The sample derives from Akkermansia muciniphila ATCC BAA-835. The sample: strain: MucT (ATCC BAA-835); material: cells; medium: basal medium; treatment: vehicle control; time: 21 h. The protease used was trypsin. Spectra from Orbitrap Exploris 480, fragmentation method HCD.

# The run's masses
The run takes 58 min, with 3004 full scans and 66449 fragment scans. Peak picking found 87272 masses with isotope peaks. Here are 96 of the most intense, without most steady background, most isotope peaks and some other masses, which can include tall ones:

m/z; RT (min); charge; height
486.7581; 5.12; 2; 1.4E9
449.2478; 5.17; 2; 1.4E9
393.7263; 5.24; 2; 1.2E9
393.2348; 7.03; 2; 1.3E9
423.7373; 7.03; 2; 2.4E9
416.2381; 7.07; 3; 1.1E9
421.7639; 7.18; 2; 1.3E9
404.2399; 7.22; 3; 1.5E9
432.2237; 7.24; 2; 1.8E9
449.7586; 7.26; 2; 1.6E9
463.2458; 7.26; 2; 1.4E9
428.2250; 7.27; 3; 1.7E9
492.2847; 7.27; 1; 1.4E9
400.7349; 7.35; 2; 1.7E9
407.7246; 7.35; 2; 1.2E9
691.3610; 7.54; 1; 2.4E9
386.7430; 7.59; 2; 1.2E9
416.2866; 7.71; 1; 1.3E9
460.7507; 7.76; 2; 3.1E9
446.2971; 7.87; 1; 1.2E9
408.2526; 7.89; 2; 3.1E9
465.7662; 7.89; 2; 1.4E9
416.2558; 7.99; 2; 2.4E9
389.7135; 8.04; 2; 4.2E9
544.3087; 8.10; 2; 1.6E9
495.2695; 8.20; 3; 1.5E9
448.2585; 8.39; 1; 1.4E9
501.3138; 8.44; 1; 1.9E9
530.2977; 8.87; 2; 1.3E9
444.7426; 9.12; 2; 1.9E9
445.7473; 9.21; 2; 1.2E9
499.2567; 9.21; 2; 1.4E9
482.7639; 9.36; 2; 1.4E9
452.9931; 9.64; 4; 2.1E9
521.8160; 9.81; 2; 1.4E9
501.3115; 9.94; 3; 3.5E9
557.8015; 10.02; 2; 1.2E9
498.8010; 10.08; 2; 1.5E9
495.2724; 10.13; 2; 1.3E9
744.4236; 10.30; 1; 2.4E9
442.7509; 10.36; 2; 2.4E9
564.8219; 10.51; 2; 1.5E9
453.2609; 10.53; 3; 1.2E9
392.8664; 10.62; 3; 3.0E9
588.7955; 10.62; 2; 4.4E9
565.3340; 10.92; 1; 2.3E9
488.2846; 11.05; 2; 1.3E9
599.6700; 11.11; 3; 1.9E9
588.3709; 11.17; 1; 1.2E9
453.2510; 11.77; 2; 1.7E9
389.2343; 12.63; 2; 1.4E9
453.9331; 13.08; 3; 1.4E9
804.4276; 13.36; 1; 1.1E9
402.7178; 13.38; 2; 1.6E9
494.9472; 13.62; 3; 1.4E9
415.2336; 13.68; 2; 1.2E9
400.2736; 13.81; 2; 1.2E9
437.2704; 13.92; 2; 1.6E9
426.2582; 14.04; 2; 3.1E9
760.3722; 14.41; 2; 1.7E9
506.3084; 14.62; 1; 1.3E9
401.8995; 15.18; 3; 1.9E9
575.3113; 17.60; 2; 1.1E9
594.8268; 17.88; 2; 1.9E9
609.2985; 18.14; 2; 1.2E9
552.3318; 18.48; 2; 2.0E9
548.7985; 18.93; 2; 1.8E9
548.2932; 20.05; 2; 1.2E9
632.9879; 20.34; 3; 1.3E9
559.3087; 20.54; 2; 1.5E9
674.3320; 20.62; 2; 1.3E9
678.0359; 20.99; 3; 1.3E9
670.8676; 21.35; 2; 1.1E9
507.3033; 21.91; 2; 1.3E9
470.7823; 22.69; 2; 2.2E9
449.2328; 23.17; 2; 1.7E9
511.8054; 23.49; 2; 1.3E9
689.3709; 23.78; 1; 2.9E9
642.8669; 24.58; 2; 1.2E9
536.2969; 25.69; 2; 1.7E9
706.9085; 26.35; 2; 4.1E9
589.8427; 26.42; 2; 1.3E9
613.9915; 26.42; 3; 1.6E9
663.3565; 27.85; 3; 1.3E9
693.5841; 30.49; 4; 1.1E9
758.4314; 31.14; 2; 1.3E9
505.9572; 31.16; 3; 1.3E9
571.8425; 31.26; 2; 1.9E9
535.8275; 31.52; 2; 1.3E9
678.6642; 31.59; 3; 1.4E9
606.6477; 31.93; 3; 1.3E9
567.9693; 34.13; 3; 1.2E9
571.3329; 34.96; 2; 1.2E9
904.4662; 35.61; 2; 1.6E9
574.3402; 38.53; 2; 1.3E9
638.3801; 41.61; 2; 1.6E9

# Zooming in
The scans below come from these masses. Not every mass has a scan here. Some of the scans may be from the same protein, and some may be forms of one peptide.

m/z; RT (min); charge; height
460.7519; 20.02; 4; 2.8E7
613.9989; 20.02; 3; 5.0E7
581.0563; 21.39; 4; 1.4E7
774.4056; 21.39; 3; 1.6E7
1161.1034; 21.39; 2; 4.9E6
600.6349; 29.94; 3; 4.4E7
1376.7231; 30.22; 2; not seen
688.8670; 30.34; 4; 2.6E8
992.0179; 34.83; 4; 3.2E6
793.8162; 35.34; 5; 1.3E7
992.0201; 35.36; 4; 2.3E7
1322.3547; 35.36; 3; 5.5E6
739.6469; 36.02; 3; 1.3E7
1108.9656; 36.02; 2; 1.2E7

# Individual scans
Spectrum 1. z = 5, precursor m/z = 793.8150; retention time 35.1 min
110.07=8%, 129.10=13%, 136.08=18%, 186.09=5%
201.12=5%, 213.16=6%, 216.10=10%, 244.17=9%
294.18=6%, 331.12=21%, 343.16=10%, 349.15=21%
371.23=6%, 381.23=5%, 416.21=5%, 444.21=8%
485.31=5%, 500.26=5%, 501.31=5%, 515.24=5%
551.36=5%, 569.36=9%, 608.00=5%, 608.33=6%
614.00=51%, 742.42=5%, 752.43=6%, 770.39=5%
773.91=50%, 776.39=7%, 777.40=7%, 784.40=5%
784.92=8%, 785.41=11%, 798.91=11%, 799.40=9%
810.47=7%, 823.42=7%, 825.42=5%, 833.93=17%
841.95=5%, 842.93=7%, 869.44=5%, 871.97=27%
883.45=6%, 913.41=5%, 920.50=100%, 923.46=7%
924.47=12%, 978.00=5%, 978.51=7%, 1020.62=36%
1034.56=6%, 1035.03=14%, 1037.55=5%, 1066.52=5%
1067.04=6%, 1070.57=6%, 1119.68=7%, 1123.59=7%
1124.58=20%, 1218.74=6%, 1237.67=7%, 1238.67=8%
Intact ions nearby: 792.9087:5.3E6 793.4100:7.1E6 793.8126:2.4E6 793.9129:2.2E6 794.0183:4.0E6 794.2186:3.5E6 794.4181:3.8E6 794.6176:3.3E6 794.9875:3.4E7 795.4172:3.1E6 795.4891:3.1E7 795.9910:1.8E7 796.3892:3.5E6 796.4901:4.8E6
Rank 1: TNDIAGNISQAKEAGLTVLNDPPVPGAHNTQVTFLHPK (confidence 0.90)
Annotation: imm. H at 110.07, y1-H2O at 129.10, int. IS at 201.12, int. VL at 213.16, b2 at 216.10, y2 at 244.17, int. PPV at 294.18, b3 at 331.12, int. NDI at 343.16, int. GLTV at 371.23, y3 at 381.23, a4 at 416.21, b4 at 444.21, b5 at 515.24, y17+++ at 614.00, y6 at 742.42, y14++ at 773.91, b17-H2O++ at 833.93, b17++ at 842.93, y16++ at 871.97, b18-H2O++ at 883.45, y17++ at 920.50, y18++ at 978.00, y18++ isotope at 978.51, y19++ at 1035.03

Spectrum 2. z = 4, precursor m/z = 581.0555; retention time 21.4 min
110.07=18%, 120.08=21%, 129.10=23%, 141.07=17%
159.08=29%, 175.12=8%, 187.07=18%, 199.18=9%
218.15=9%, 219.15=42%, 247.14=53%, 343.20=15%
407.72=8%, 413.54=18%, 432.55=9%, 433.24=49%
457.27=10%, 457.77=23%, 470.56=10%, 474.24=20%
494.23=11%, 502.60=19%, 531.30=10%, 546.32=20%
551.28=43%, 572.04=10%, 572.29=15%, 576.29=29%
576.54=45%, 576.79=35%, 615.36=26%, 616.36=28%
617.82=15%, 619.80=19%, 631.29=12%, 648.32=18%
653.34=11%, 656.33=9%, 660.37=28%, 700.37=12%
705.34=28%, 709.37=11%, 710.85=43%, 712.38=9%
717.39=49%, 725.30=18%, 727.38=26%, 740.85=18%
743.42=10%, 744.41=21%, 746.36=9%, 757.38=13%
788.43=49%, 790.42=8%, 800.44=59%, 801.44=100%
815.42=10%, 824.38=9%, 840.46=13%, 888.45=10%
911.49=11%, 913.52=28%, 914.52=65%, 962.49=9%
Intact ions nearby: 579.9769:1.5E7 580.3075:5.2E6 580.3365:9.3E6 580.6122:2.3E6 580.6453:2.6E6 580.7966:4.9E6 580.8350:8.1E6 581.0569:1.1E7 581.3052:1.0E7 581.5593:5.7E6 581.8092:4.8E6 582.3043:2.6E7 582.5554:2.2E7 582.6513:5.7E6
Rank 1: GEGIHHIAFKTNDIAGNISQAK (confidence 0.99)
Annotation: imm. H at 110.07, imm. F at 120.08, y1-H2O at 129.10, a2 at 159.08, b2 at 187.07, y2 at 218.15, y4 at 433.24, b13+++ at 474.24, b5 at 494.23, y5 at 546.32, precursor-NH3++++ at 576.79, b6 at 631.29, b12++ at 653.34, y6 at 660.37, y7-NH3 at 700.37, b13++ at 710.85, y20+++ at 712.38, y7 at 717.39, y8 at 788.43, b8 at 815.42, b17++ at 888.45, b9 at 962.49
Likely also present: VFIGQGQAIAR (2+, m/z 580.33): y1 at 175.12, b2 at 247.14, y6 at 615.36, y7 at 743.42, y8 at 800.44, y9 at 913.52

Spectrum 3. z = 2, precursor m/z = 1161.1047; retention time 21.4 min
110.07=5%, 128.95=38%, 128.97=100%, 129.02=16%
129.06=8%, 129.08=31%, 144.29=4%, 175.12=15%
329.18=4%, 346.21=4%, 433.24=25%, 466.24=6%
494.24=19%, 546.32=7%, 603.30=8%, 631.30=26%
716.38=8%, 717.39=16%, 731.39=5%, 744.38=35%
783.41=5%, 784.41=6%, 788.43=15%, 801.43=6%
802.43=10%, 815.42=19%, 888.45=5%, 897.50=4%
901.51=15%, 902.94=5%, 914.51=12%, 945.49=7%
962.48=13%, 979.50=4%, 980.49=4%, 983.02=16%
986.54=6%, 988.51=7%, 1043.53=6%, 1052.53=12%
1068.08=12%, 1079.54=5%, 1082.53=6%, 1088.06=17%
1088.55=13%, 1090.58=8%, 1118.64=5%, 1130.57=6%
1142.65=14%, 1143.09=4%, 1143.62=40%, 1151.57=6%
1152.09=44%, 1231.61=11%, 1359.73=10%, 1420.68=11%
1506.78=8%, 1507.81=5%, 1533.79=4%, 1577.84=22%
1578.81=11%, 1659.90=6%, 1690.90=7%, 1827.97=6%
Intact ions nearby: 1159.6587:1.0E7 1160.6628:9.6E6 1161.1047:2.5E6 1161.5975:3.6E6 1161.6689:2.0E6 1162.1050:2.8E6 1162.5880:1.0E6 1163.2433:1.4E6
Same neutral mass as scan 2, in a different charge state and at about the same time. The peaks in common include that scan's b6, b8, b9, b17++, y4, y5, y7 and y8.
Rank 1: GEGIHHIAFKTNDIAGNISQAK (confidence 0.99)
Annotation: imm. H at 110.07, y3-NH3 at 329.18, y3 at 346.21, y4 at 433.24, a5 at 466.24, b5 at 494.24, y5 at 546.32, a6 at 603.30, b6 at 631.30, a7 at 716.38, y7 at 717.39, b7 at 744.38, y8 at 788.43, b8 at 815.42, b17++ at 888.45, y9 at 901.51, b9 at 962.48, b19-H2O++ at 979.50, y18++ at 983.02, b19++ at 988.51, b20-H2O++ at 1043.53, b20++ at 1052.53, y20++ at 1068.08, b21-NH3++ at 1079.54, b21++ at 1088.06, b10 at 1090.58, y11 at 1130.57, precursor-H2O++ at 1152.09, y12 at 1231.61, y13 at 1359.73, b13 at 1420.68, y14 at 1506.78, b14 at 1533.79, y15 at 1577.84, y16 at 1690.90, y17 at 1827.97

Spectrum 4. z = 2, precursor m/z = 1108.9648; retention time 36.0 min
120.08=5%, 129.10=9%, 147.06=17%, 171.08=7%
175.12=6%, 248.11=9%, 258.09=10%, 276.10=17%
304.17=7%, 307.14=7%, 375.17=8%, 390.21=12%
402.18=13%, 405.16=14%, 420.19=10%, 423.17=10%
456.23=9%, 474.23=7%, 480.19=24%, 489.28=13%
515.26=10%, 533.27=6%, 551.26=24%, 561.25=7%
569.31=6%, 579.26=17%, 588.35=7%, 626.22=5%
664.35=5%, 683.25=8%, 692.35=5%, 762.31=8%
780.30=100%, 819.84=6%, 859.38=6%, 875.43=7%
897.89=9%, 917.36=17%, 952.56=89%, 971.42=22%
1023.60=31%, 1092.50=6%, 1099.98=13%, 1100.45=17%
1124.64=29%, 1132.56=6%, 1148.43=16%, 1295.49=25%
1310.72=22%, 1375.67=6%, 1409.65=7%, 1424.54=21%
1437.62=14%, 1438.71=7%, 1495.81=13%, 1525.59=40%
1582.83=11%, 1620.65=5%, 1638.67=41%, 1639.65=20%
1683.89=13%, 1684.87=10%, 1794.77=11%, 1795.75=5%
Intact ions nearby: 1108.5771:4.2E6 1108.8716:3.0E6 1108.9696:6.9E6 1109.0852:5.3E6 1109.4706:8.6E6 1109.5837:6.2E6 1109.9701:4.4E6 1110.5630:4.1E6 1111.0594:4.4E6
Rank 1: C(+71.04)TFGVLTEFCQHPGSCECGK (confidence 0.75); or none of these (confidence 0.25)
Annotation: imm. F at 120.08, y1-H2O at 129.10, a1 at 147.06, a2 at 248.11, b2-H2O at 258.09, b2 at 276.10, int. FGV at 304.17, y3 at 307.14, b3-H2O at 405.16, b3 at 423.17, b4 at 480.19, a5 at 551.26, b5-H2O at 561.25, b5 at 579.26, y6 at 626.22, a6 at 664.35, y7 at 683.25, b6 at 692.35, y8 at 780.30, y15++ at 819.84, y17++ at 897.89, y9 at 917.36, y18++ at 971.42, precursor-NH3++ at 1100.45, y11 at 1148.43, y12 at 1295.49, y13 at 1424.54, b12 at 1437.62, y14 at 1525.59, y15-H2O at 1620.65, y15 at 1638.67, y17 at 1794.77

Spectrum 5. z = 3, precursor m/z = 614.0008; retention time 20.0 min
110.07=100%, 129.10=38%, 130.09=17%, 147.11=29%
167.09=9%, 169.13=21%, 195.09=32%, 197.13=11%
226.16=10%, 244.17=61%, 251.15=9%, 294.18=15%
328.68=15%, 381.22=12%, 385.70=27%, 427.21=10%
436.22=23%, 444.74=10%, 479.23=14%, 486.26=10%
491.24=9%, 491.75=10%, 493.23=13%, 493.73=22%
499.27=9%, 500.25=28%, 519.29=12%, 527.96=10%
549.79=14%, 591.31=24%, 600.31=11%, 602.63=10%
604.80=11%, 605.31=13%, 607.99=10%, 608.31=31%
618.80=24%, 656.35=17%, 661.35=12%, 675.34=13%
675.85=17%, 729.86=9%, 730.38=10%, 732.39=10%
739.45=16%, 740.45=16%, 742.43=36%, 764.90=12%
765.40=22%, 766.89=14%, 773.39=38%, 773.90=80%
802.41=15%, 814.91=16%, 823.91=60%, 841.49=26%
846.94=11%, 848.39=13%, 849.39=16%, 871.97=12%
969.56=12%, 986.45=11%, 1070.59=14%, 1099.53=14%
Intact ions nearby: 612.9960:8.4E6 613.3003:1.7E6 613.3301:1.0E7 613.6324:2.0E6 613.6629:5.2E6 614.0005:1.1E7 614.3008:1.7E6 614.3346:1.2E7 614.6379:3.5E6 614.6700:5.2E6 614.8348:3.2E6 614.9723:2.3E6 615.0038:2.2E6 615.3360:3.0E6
Compared with scan 1, the neutral mass is about 2125.06 Da lighter. Shared peaks include scan 1's y2, y3, y6, y14++ and y16++.
Rank 1: PPVPGAHNTQVTFLHPK (confidence 0.99)
Annotation: imm. H at 110.07, y1-H2O at 129.10, y1-NH3 at 130.09, y1 at 147.11, int. PV-CO at 169.13, int. PV at 197.13, y2-H2O at 226.16, y2 at 244.17, int. LH at 251.15, b3 at 294.18, b7++ at 328.68, y3 at 381.22, b8++ at 385.70, b9-H2O++ at 427.21, b9++ at 436.22, int. TFLH at 499.27, b10++ at 500.25, b6 at 519.29, b11++ at 549.79, b12-H2O++ at 591.31, b12++ at 600.31, precursor-H2O+++ at 607.99, b7 at 656.35, y11++ at 661.35, b14++ at 730.38, y6 at 742.43, y14-H2O++ at 764.90, y14-NH3++ at 765.40, y14++ at 773.90, y7 at 841.49, y16++ at 871.97, y8 at 969.56, y9 at 1070.59

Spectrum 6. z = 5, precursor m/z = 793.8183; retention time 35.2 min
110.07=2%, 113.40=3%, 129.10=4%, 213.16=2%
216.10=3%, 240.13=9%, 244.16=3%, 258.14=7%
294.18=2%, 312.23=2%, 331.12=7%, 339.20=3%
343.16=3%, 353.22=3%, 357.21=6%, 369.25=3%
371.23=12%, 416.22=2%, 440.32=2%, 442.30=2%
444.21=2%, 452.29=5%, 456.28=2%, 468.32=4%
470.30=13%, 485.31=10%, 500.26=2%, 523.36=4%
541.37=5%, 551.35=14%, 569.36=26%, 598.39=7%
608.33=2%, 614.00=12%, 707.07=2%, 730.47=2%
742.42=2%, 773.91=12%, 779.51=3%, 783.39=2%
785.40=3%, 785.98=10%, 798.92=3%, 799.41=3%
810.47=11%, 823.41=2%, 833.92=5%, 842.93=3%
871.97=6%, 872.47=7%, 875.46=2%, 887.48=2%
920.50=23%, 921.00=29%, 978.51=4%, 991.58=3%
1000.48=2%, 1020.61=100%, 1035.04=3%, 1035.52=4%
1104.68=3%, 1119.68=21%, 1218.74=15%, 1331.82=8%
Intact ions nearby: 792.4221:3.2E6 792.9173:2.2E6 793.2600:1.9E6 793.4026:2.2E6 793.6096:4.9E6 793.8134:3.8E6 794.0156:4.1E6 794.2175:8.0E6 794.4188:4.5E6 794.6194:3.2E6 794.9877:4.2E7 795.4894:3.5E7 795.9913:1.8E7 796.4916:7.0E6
The same precursor as scan 1 and at about the same time. Recurring here: scan 1's b17++, y2, y6, y14++, y16++, y17++, y17+++ and y19++.
Rank 1: TNDIAGNISQAKEAGLTVLNDPPVPGAHNTQVTFLHPK (confidence 0.90)
Annotation: imm. H at 110.07, y1-H2O at 129.10, b2 at 216.10, y2 at 244.16, b3 at 331.12, a4 at 416.22, b4 at 444.21, y17+++ at 614.00, y6 at 742.42, y14++ at 773.91, b16-H2O++ at 783.39, b17-H2O++ at 833.92, b17++ at 842.93, y16++ at 871.97, y16++ isotope at 872.47, y17++ at 920.50, y17++ isotope at 921.00, y19++ at 1035.04

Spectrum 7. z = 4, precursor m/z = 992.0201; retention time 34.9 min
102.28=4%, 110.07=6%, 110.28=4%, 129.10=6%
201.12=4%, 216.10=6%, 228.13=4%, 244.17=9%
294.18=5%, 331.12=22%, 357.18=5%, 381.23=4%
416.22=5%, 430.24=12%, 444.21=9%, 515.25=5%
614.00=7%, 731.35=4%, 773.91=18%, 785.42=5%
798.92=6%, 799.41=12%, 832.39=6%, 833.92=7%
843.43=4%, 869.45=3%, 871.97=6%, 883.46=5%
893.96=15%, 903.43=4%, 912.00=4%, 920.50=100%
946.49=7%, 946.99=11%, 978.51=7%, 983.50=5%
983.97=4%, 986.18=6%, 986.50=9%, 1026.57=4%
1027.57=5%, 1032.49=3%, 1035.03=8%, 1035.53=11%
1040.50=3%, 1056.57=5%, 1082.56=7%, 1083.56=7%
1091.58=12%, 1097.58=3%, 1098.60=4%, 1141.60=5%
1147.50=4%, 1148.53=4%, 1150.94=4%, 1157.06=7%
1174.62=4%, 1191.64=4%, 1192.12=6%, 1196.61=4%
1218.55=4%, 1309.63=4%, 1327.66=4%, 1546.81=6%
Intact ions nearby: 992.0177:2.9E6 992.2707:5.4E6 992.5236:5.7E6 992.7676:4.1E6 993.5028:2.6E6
The same neutral mass as scan 6, in a different charge state and at about the same time. The peaks in common include that scan's b3, b4, y2, y14++, y16++, y17++, y17+++ and y19++.
Rank 1: TNDIAGNISQAKEAGLTVLNDPPVPGAHNTQVTFLHPK (confidence 0.90)
Annotation: imm. H at 110.07, y1-H2O at 129.10, int. IS at 201.12, b2 at 216.10, int. NI at 228.13, y2 at 244.17, int. PPV at 294.18, b3 at 331.12, int. DIAG at 357.18, y3 at 381.23, a4 at 416.22, b4 at 444.21, b5 at 515.25, y17+++ at 614.00, y14++ at 773.91, b17-H2O++ at 833.92, y16++ at 871.97, b18-H2O++ at 883.46, y17++ at 920.50, y19++ at 1035.03, y19++ isotope at 1035.53, y20-H2O++ at 1082.56, y20++ at 1091.58, y33+++ at 1150.94, y34+++ at 1174.62, y22++ at 1191.64, y14 at 1546.81

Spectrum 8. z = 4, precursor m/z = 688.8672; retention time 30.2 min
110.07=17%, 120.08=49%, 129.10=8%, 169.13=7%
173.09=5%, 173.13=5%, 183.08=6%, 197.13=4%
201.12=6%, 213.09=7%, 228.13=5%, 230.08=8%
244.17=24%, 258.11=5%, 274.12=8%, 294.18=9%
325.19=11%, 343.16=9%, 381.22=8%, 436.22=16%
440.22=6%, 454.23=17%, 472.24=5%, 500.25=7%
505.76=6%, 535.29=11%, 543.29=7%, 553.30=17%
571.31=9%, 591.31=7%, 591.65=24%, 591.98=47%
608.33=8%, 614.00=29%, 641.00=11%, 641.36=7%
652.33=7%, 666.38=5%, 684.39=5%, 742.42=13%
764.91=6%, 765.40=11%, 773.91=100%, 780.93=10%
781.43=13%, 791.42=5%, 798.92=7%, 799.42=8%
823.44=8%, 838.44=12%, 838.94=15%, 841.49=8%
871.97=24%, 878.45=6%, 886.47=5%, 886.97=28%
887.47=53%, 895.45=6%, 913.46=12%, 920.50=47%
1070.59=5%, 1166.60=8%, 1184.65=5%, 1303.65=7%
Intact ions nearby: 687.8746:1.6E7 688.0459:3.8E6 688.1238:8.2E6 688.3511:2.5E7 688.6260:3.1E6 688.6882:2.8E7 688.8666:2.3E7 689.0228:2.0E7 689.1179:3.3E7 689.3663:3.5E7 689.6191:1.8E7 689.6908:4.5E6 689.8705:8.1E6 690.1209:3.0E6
Against scan 5, the neutral mass is about 912.46 Da heavier. The peaks in common include that scan's y2, y3, y6, y7, y9, y14++ and y16++.
Rank 1: EAGLTVLNDPPVPGAHNTQVTFLHPK (confidence 0.99)
Annotation: imm. H at 110.07, imm. F at 120.08, y1-H2O at 129.10, int. PV-CO at 169.13, a2 at 173.09, int. TV-CO at 173.13, b2-H2O at 183.08, int. PV at 197.13, int. TV at 201.12, int. DP at 213.09, int. LN at 228.13, int. ND at 230.08, y2 at 244.17, b3 at 258.11, int. PPV at 294.18, int. VPGA at 325.19, y3 at 381.22, int. LNDP at 440.22, b5-H2O at 454.23, b5 at 472.24, b6-H2O at 553.30, b6 at 571.31, y17+++ at 614.00, b7-H2O at 666.38, b7 at 684.39, y6 at 742.42, y14-H2O++ at 764.91, y14-NH3++ at 765.40, y14++ at 773.91, y15++ at 823.44, y7 at 841.49, y16++ at 871.97, b9-H2O at 895.45, b9 at 913.46, y17++ at 920.50, y9 at 1070.59, y10 at 1184.65

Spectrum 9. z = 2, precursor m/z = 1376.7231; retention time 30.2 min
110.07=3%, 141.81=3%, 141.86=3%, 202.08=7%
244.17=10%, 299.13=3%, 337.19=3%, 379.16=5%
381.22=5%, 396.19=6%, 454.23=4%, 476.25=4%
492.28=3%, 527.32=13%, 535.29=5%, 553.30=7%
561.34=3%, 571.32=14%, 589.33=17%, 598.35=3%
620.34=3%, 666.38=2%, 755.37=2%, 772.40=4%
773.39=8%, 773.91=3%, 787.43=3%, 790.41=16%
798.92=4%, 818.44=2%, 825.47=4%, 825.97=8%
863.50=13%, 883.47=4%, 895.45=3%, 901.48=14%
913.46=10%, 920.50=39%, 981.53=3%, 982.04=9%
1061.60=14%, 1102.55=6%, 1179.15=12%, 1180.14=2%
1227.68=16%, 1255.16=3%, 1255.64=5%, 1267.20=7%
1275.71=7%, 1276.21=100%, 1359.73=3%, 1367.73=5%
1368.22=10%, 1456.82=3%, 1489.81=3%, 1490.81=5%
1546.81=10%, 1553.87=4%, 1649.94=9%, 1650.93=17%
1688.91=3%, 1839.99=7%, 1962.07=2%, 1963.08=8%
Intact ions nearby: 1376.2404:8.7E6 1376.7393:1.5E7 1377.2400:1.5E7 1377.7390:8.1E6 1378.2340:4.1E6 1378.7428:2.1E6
Same neutral mass as scan 8, in a different charge state and at about the same time. The peaks in common include scan 8's b9, y2, y3, y14++ and y17++.
Rank 1: EAGLTVLNDPPVPGAHNTQVTFLHPK (confidence 0.60); or none of these (confidence 0.40)
Annotation: imm. H at 110.07, y2 at 244.17, y3 at 381.22, b5-H2O at 454.23, b6-H2O at 553.30, b7-H2O at 666.38, y14++ at 773.91, b9-H2O at 895.45, b9 at 913.46, y17++ at 920.50, b24++ at 1255.16, precursor-H2O++ at 1367.73, precursor-NH3++ at 1368.22, y14 at 1546.81, y17 at 1839.99
Likely also present: SNPPPPSIPGGTPPPPSIPTPPAAPSVPK (2+, m/z 1376.24): b2 at 202.08, b3 at 299.13, b4 at 396.19, y5 at 527.32, y6 at 598.35, b8 at 790.41, y9 at 863.50, y11 at 1061.60, b12 at 1102.55, y21 at 1962.07

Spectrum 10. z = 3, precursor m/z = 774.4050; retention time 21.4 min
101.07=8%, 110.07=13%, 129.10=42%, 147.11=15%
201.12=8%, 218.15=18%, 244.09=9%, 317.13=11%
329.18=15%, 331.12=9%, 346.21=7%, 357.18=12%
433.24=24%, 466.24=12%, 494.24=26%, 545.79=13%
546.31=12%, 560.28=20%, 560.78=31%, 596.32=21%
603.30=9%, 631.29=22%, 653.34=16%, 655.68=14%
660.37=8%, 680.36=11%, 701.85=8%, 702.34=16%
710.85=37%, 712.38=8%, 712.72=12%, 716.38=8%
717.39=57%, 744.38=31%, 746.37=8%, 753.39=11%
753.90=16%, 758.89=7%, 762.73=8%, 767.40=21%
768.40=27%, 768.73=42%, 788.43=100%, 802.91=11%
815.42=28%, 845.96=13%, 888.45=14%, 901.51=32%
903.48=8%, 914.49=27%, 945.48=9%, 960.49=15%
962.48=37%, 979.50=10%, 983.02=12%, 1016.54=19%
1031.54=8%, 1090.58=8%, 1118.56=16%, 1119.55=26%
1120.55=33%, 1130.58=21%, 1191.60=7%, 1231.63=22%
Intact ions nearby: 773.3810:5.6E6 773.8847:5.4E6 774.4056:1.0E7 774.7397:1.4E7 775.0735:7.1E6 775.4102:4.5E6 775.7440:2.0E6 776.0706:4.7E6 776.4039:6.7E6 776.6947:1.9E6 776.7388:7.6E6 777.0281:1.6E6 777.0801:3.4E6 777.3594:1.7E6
Same neutral mass as scan 2, in a different charge state and at about the same time. Shared peaks include that scan's b13++, b17++, y2, y4, y6, y7, y8 and y20+++.
Rank 1: GEGIHHIAFKTNDIAGNISQAK (confidence 0.99)
Annotation: imm. Q at 101.07, imm. H at 110.07, y1-H2O at 129.10, y1 at 147.11, y2-NH3 at 201.12, y2 at 218.15, b3 at 244.09, y3-NH3 at 329.18, int. TND at 331.12, y3 at 346.21, b4 at 357.18, y4 at 433.24, a5 at 466.24, b5 at 494.24, b10++ at 545.79, b11++ at 596.32, a6 at 603.30, b6 at 631.29, b12++ at 653.34, y6 at 660.37, y13++ at 680.36, b13-H2O++ at 701.85, b13-NH3++ at 702.34, b13++ at 710.85, y20+++ at 712.38, y20+++ isotope at 712.72, a7 at 716.38, y7 at 717.39, b7 at 744.38, y14++ at 753.90, b14-NH3++ at 758.89, b14++ at 767.40, precursor-H2O+++ at 768.40, precursor-NH3+++ at 768.73, y8 at 788.43, b15++ at 802.91, b8 at 815.42, y16++ at 845.96, b17++ at 888.45, y9 at 901.51, y17++ at 914.49, b9 at 962.48, b19-H2O++ at 979.50, y18++ at 983.02, y10 at 1016.54, b10 at 1090.58, y11 at 1130.58, y12 at 1231.63

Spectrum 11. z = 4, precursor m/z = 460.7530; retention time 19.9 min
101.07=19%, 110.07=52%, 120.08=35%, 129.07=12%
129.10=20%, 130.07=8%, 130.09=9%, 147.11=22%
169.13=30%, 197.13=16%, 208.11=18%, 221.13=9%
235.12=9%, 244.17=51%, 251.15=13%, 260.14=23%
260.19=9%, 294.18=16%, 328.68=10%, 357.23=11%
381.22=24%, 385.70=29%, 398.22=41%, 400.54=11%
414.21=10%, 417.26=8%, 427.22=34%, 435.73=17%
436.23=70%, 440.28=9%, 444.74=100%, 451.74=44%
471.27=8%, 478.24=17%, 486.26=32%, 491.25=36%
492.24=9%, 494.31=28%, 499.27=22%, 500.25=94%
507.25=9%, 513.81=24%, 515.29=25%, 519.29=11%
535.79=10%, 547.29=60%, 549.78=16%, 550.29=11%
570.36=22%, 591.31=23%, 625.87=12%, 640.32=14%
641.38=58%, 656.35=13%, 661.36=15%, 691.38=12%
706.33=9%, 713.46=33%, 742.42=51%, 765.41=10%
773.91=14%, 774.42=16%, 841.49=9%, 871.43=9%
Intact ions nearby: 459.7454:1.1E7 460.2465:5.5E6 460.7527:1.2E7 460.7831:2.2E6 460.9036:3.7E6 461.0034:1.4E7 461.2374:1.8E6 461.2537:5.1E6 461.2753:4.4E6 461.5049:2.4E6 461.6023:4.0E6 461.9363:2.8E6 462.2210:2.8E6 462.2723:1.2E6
Same neutral mass as scan 5, in a different charge state and at about the same time. The peaks in common include scan 5's b11++, y1, y2, y3, y6, y7, y11++ and y14++.
Rank 1: PPVPGAHNTQVTFLHPK (confidence 0.99)
Annotation: imm. Q at 101.07, imm. H at 110.07, imm. F at 120.08, int. GA at 129.07, y1-H2O at 129.10, y1-NH3 at 130.09, y1 at 147.11, int. PV-CO at 169.13, int. PV at 197.13, int. HP at 235.12, y2 at 244.17, int. LH at 251.15, b3 at 294.18, b7++ at 328.68, y3 at 381.22, b8++ at 385.70, int. FLH at 398.22, b9-H2O++ at 427.22, b9++ at 436.23, b10-H2O++ at 491.25, y4 at 494.31, int. TFLH at 499.27, b10++ at 500.25, b6 at 519.29, b11++ at 549.78, b12-H2O++ at 591.31, y5 at 641.38, b7 at 656.35, y11++ at 661.36, y6 at 742.42, y14++ at 773.91, y7 at 841.49, b9 at 871.43

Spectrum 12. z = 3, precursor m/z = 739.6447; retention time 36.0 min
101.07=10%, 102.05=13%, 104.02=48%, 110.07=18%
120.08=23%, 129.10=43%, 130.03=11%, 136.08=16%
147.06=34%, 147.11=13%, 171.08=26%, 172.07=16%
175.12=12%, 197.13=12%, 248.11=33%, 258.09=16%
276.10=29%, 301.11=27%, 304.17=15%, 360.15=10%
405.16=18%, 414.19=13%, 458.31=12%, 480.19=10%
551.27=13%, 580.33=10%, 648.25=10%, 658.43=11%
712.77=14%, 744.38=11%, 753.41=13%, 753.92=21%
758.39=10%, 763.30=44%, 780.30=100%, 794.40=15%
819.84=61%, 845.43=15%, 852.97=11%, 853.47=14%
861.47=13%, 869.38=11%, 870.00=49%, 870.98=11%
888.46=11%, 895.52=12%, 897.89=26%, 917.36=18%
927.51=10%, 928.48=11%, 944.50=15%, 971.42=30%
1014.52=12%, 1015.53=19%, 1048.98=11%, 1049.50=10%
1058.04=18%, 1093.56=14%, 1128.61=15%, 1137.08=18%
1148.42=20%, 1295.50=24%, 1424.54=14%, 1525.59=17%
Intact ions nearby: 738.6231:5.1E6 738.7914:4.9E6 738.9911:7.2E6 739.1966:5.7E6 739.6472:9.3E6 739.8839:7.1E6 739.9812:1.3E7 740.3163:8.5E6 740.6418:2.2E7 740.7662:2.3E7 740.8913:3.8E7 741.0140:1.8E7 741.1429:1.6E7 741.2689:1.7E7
Rank 1: C(+71.04)TFGVLTEFCQHPGSCECGK (confidence 0.75); or none of these (confidence 0.25)
Annotation: imm. Q at 101.07, imm. E at 102.05, imm. H at 110.07, imm. F at 120.08, y1-H2O at 129.10, a1 at 147.06, y1 at 147.11, a2 at 248.11, b2-H2O at 258.09, b2 at 276.10, int. FGV at 304.17, b3-H2O at 405.16, b4 at 480.19, y12++ at 648.25, y13++ at 712.77, y14++ at 763.30, y8 at 780.30, y15++ at 819.84, y16++ at 869.38, y17++ at 897.89, y9 at 917.36, y18++ at 971.42, y11 at 1148.42, y12 at 1295.50, y13 at 1424.54, y14 at 1525.59

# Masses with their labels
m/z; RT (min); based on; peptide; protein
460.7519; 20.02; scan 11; PPVPGAHNTQVTFLHPK; Methylmalonyl-CoA epimerase (B2UM95)
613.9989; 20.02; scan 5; PPVPGAHNTQVTFLHPK; Methylmalonyl-CoA epimerase (B2UM95)
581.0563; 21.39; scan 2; GEGIHHIAFKTNDIAGNISQAK; Methylmalonyl-CoA epimerase (B2UM95)
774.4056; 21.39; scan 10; GEGIHHIAFKTNDIAGNISQAK; Methylmalonyl-CoA epimerase (B2UM95)
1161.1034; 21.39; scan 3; GEGIHHIAFKTNDIAGNISQAK; Methylmalonyl-CoA epimerase (B2UM95)
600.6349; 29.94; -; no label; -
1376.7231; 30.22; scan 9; EAGLTVLNDPPVPGAHNTQVTFLHPK (uncertain); Methylmalonyl-CoA epimerase (B2UM95), if the peptide is right
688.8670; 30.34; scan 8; EAGLTVLNDPPVPGAHNTQVTFLHPK; Methylmalonyl-CoA epimerase (B2UM95)
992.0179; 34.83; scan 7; TNDIAGNISQAKEAGLTVLNDPPVPGAHNTQVTFLHPK; Methylmalonyl-CoA epimerase (B2UM95)
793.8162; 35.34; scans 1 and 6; TNDIAGNISQAKEAGLTVLNDPPVPGAHNTQVTFLHPK; Methylmalonyl-CoA epimerase (B2UM95)
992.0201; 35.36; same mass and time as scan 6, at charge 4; TNDIAGNISQAKEAGLTVLNDPPVPGAHNTQVTFLHPK; Methylmalonyl-CoA epimerase (B2UM95)
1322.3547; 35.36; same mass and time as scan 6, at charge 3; TNDIAGNISQAKEAGLTVLNDPPVPGAHNTQVTFLHPK; Methylmalonyl-CoA epimerase (B2UM95)
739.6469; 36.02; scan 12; C(+71.04)TFGVLTEFCQHPGSCECGK (uncertain); Methylmalonyl-CoA epimerase (B2UM95), if the peptide is right
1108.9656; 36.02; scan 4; C(+71.04)TFGVLTEFCQHPGSCECGK (uncertain); Methylmalonyl-CoA epimerase (B2UM95), if the peptide is right

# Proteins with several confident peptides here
- Scans 1, 2, 3, 5, 6, 7, 8, 10 and 11: 4 peptides of Methylmalonyl-CoA epimerase (Amuc_0200, B2UM95). These scans cover residues 73-120 of its 140 residues. Scans 4, 9 and 12 may belong here too.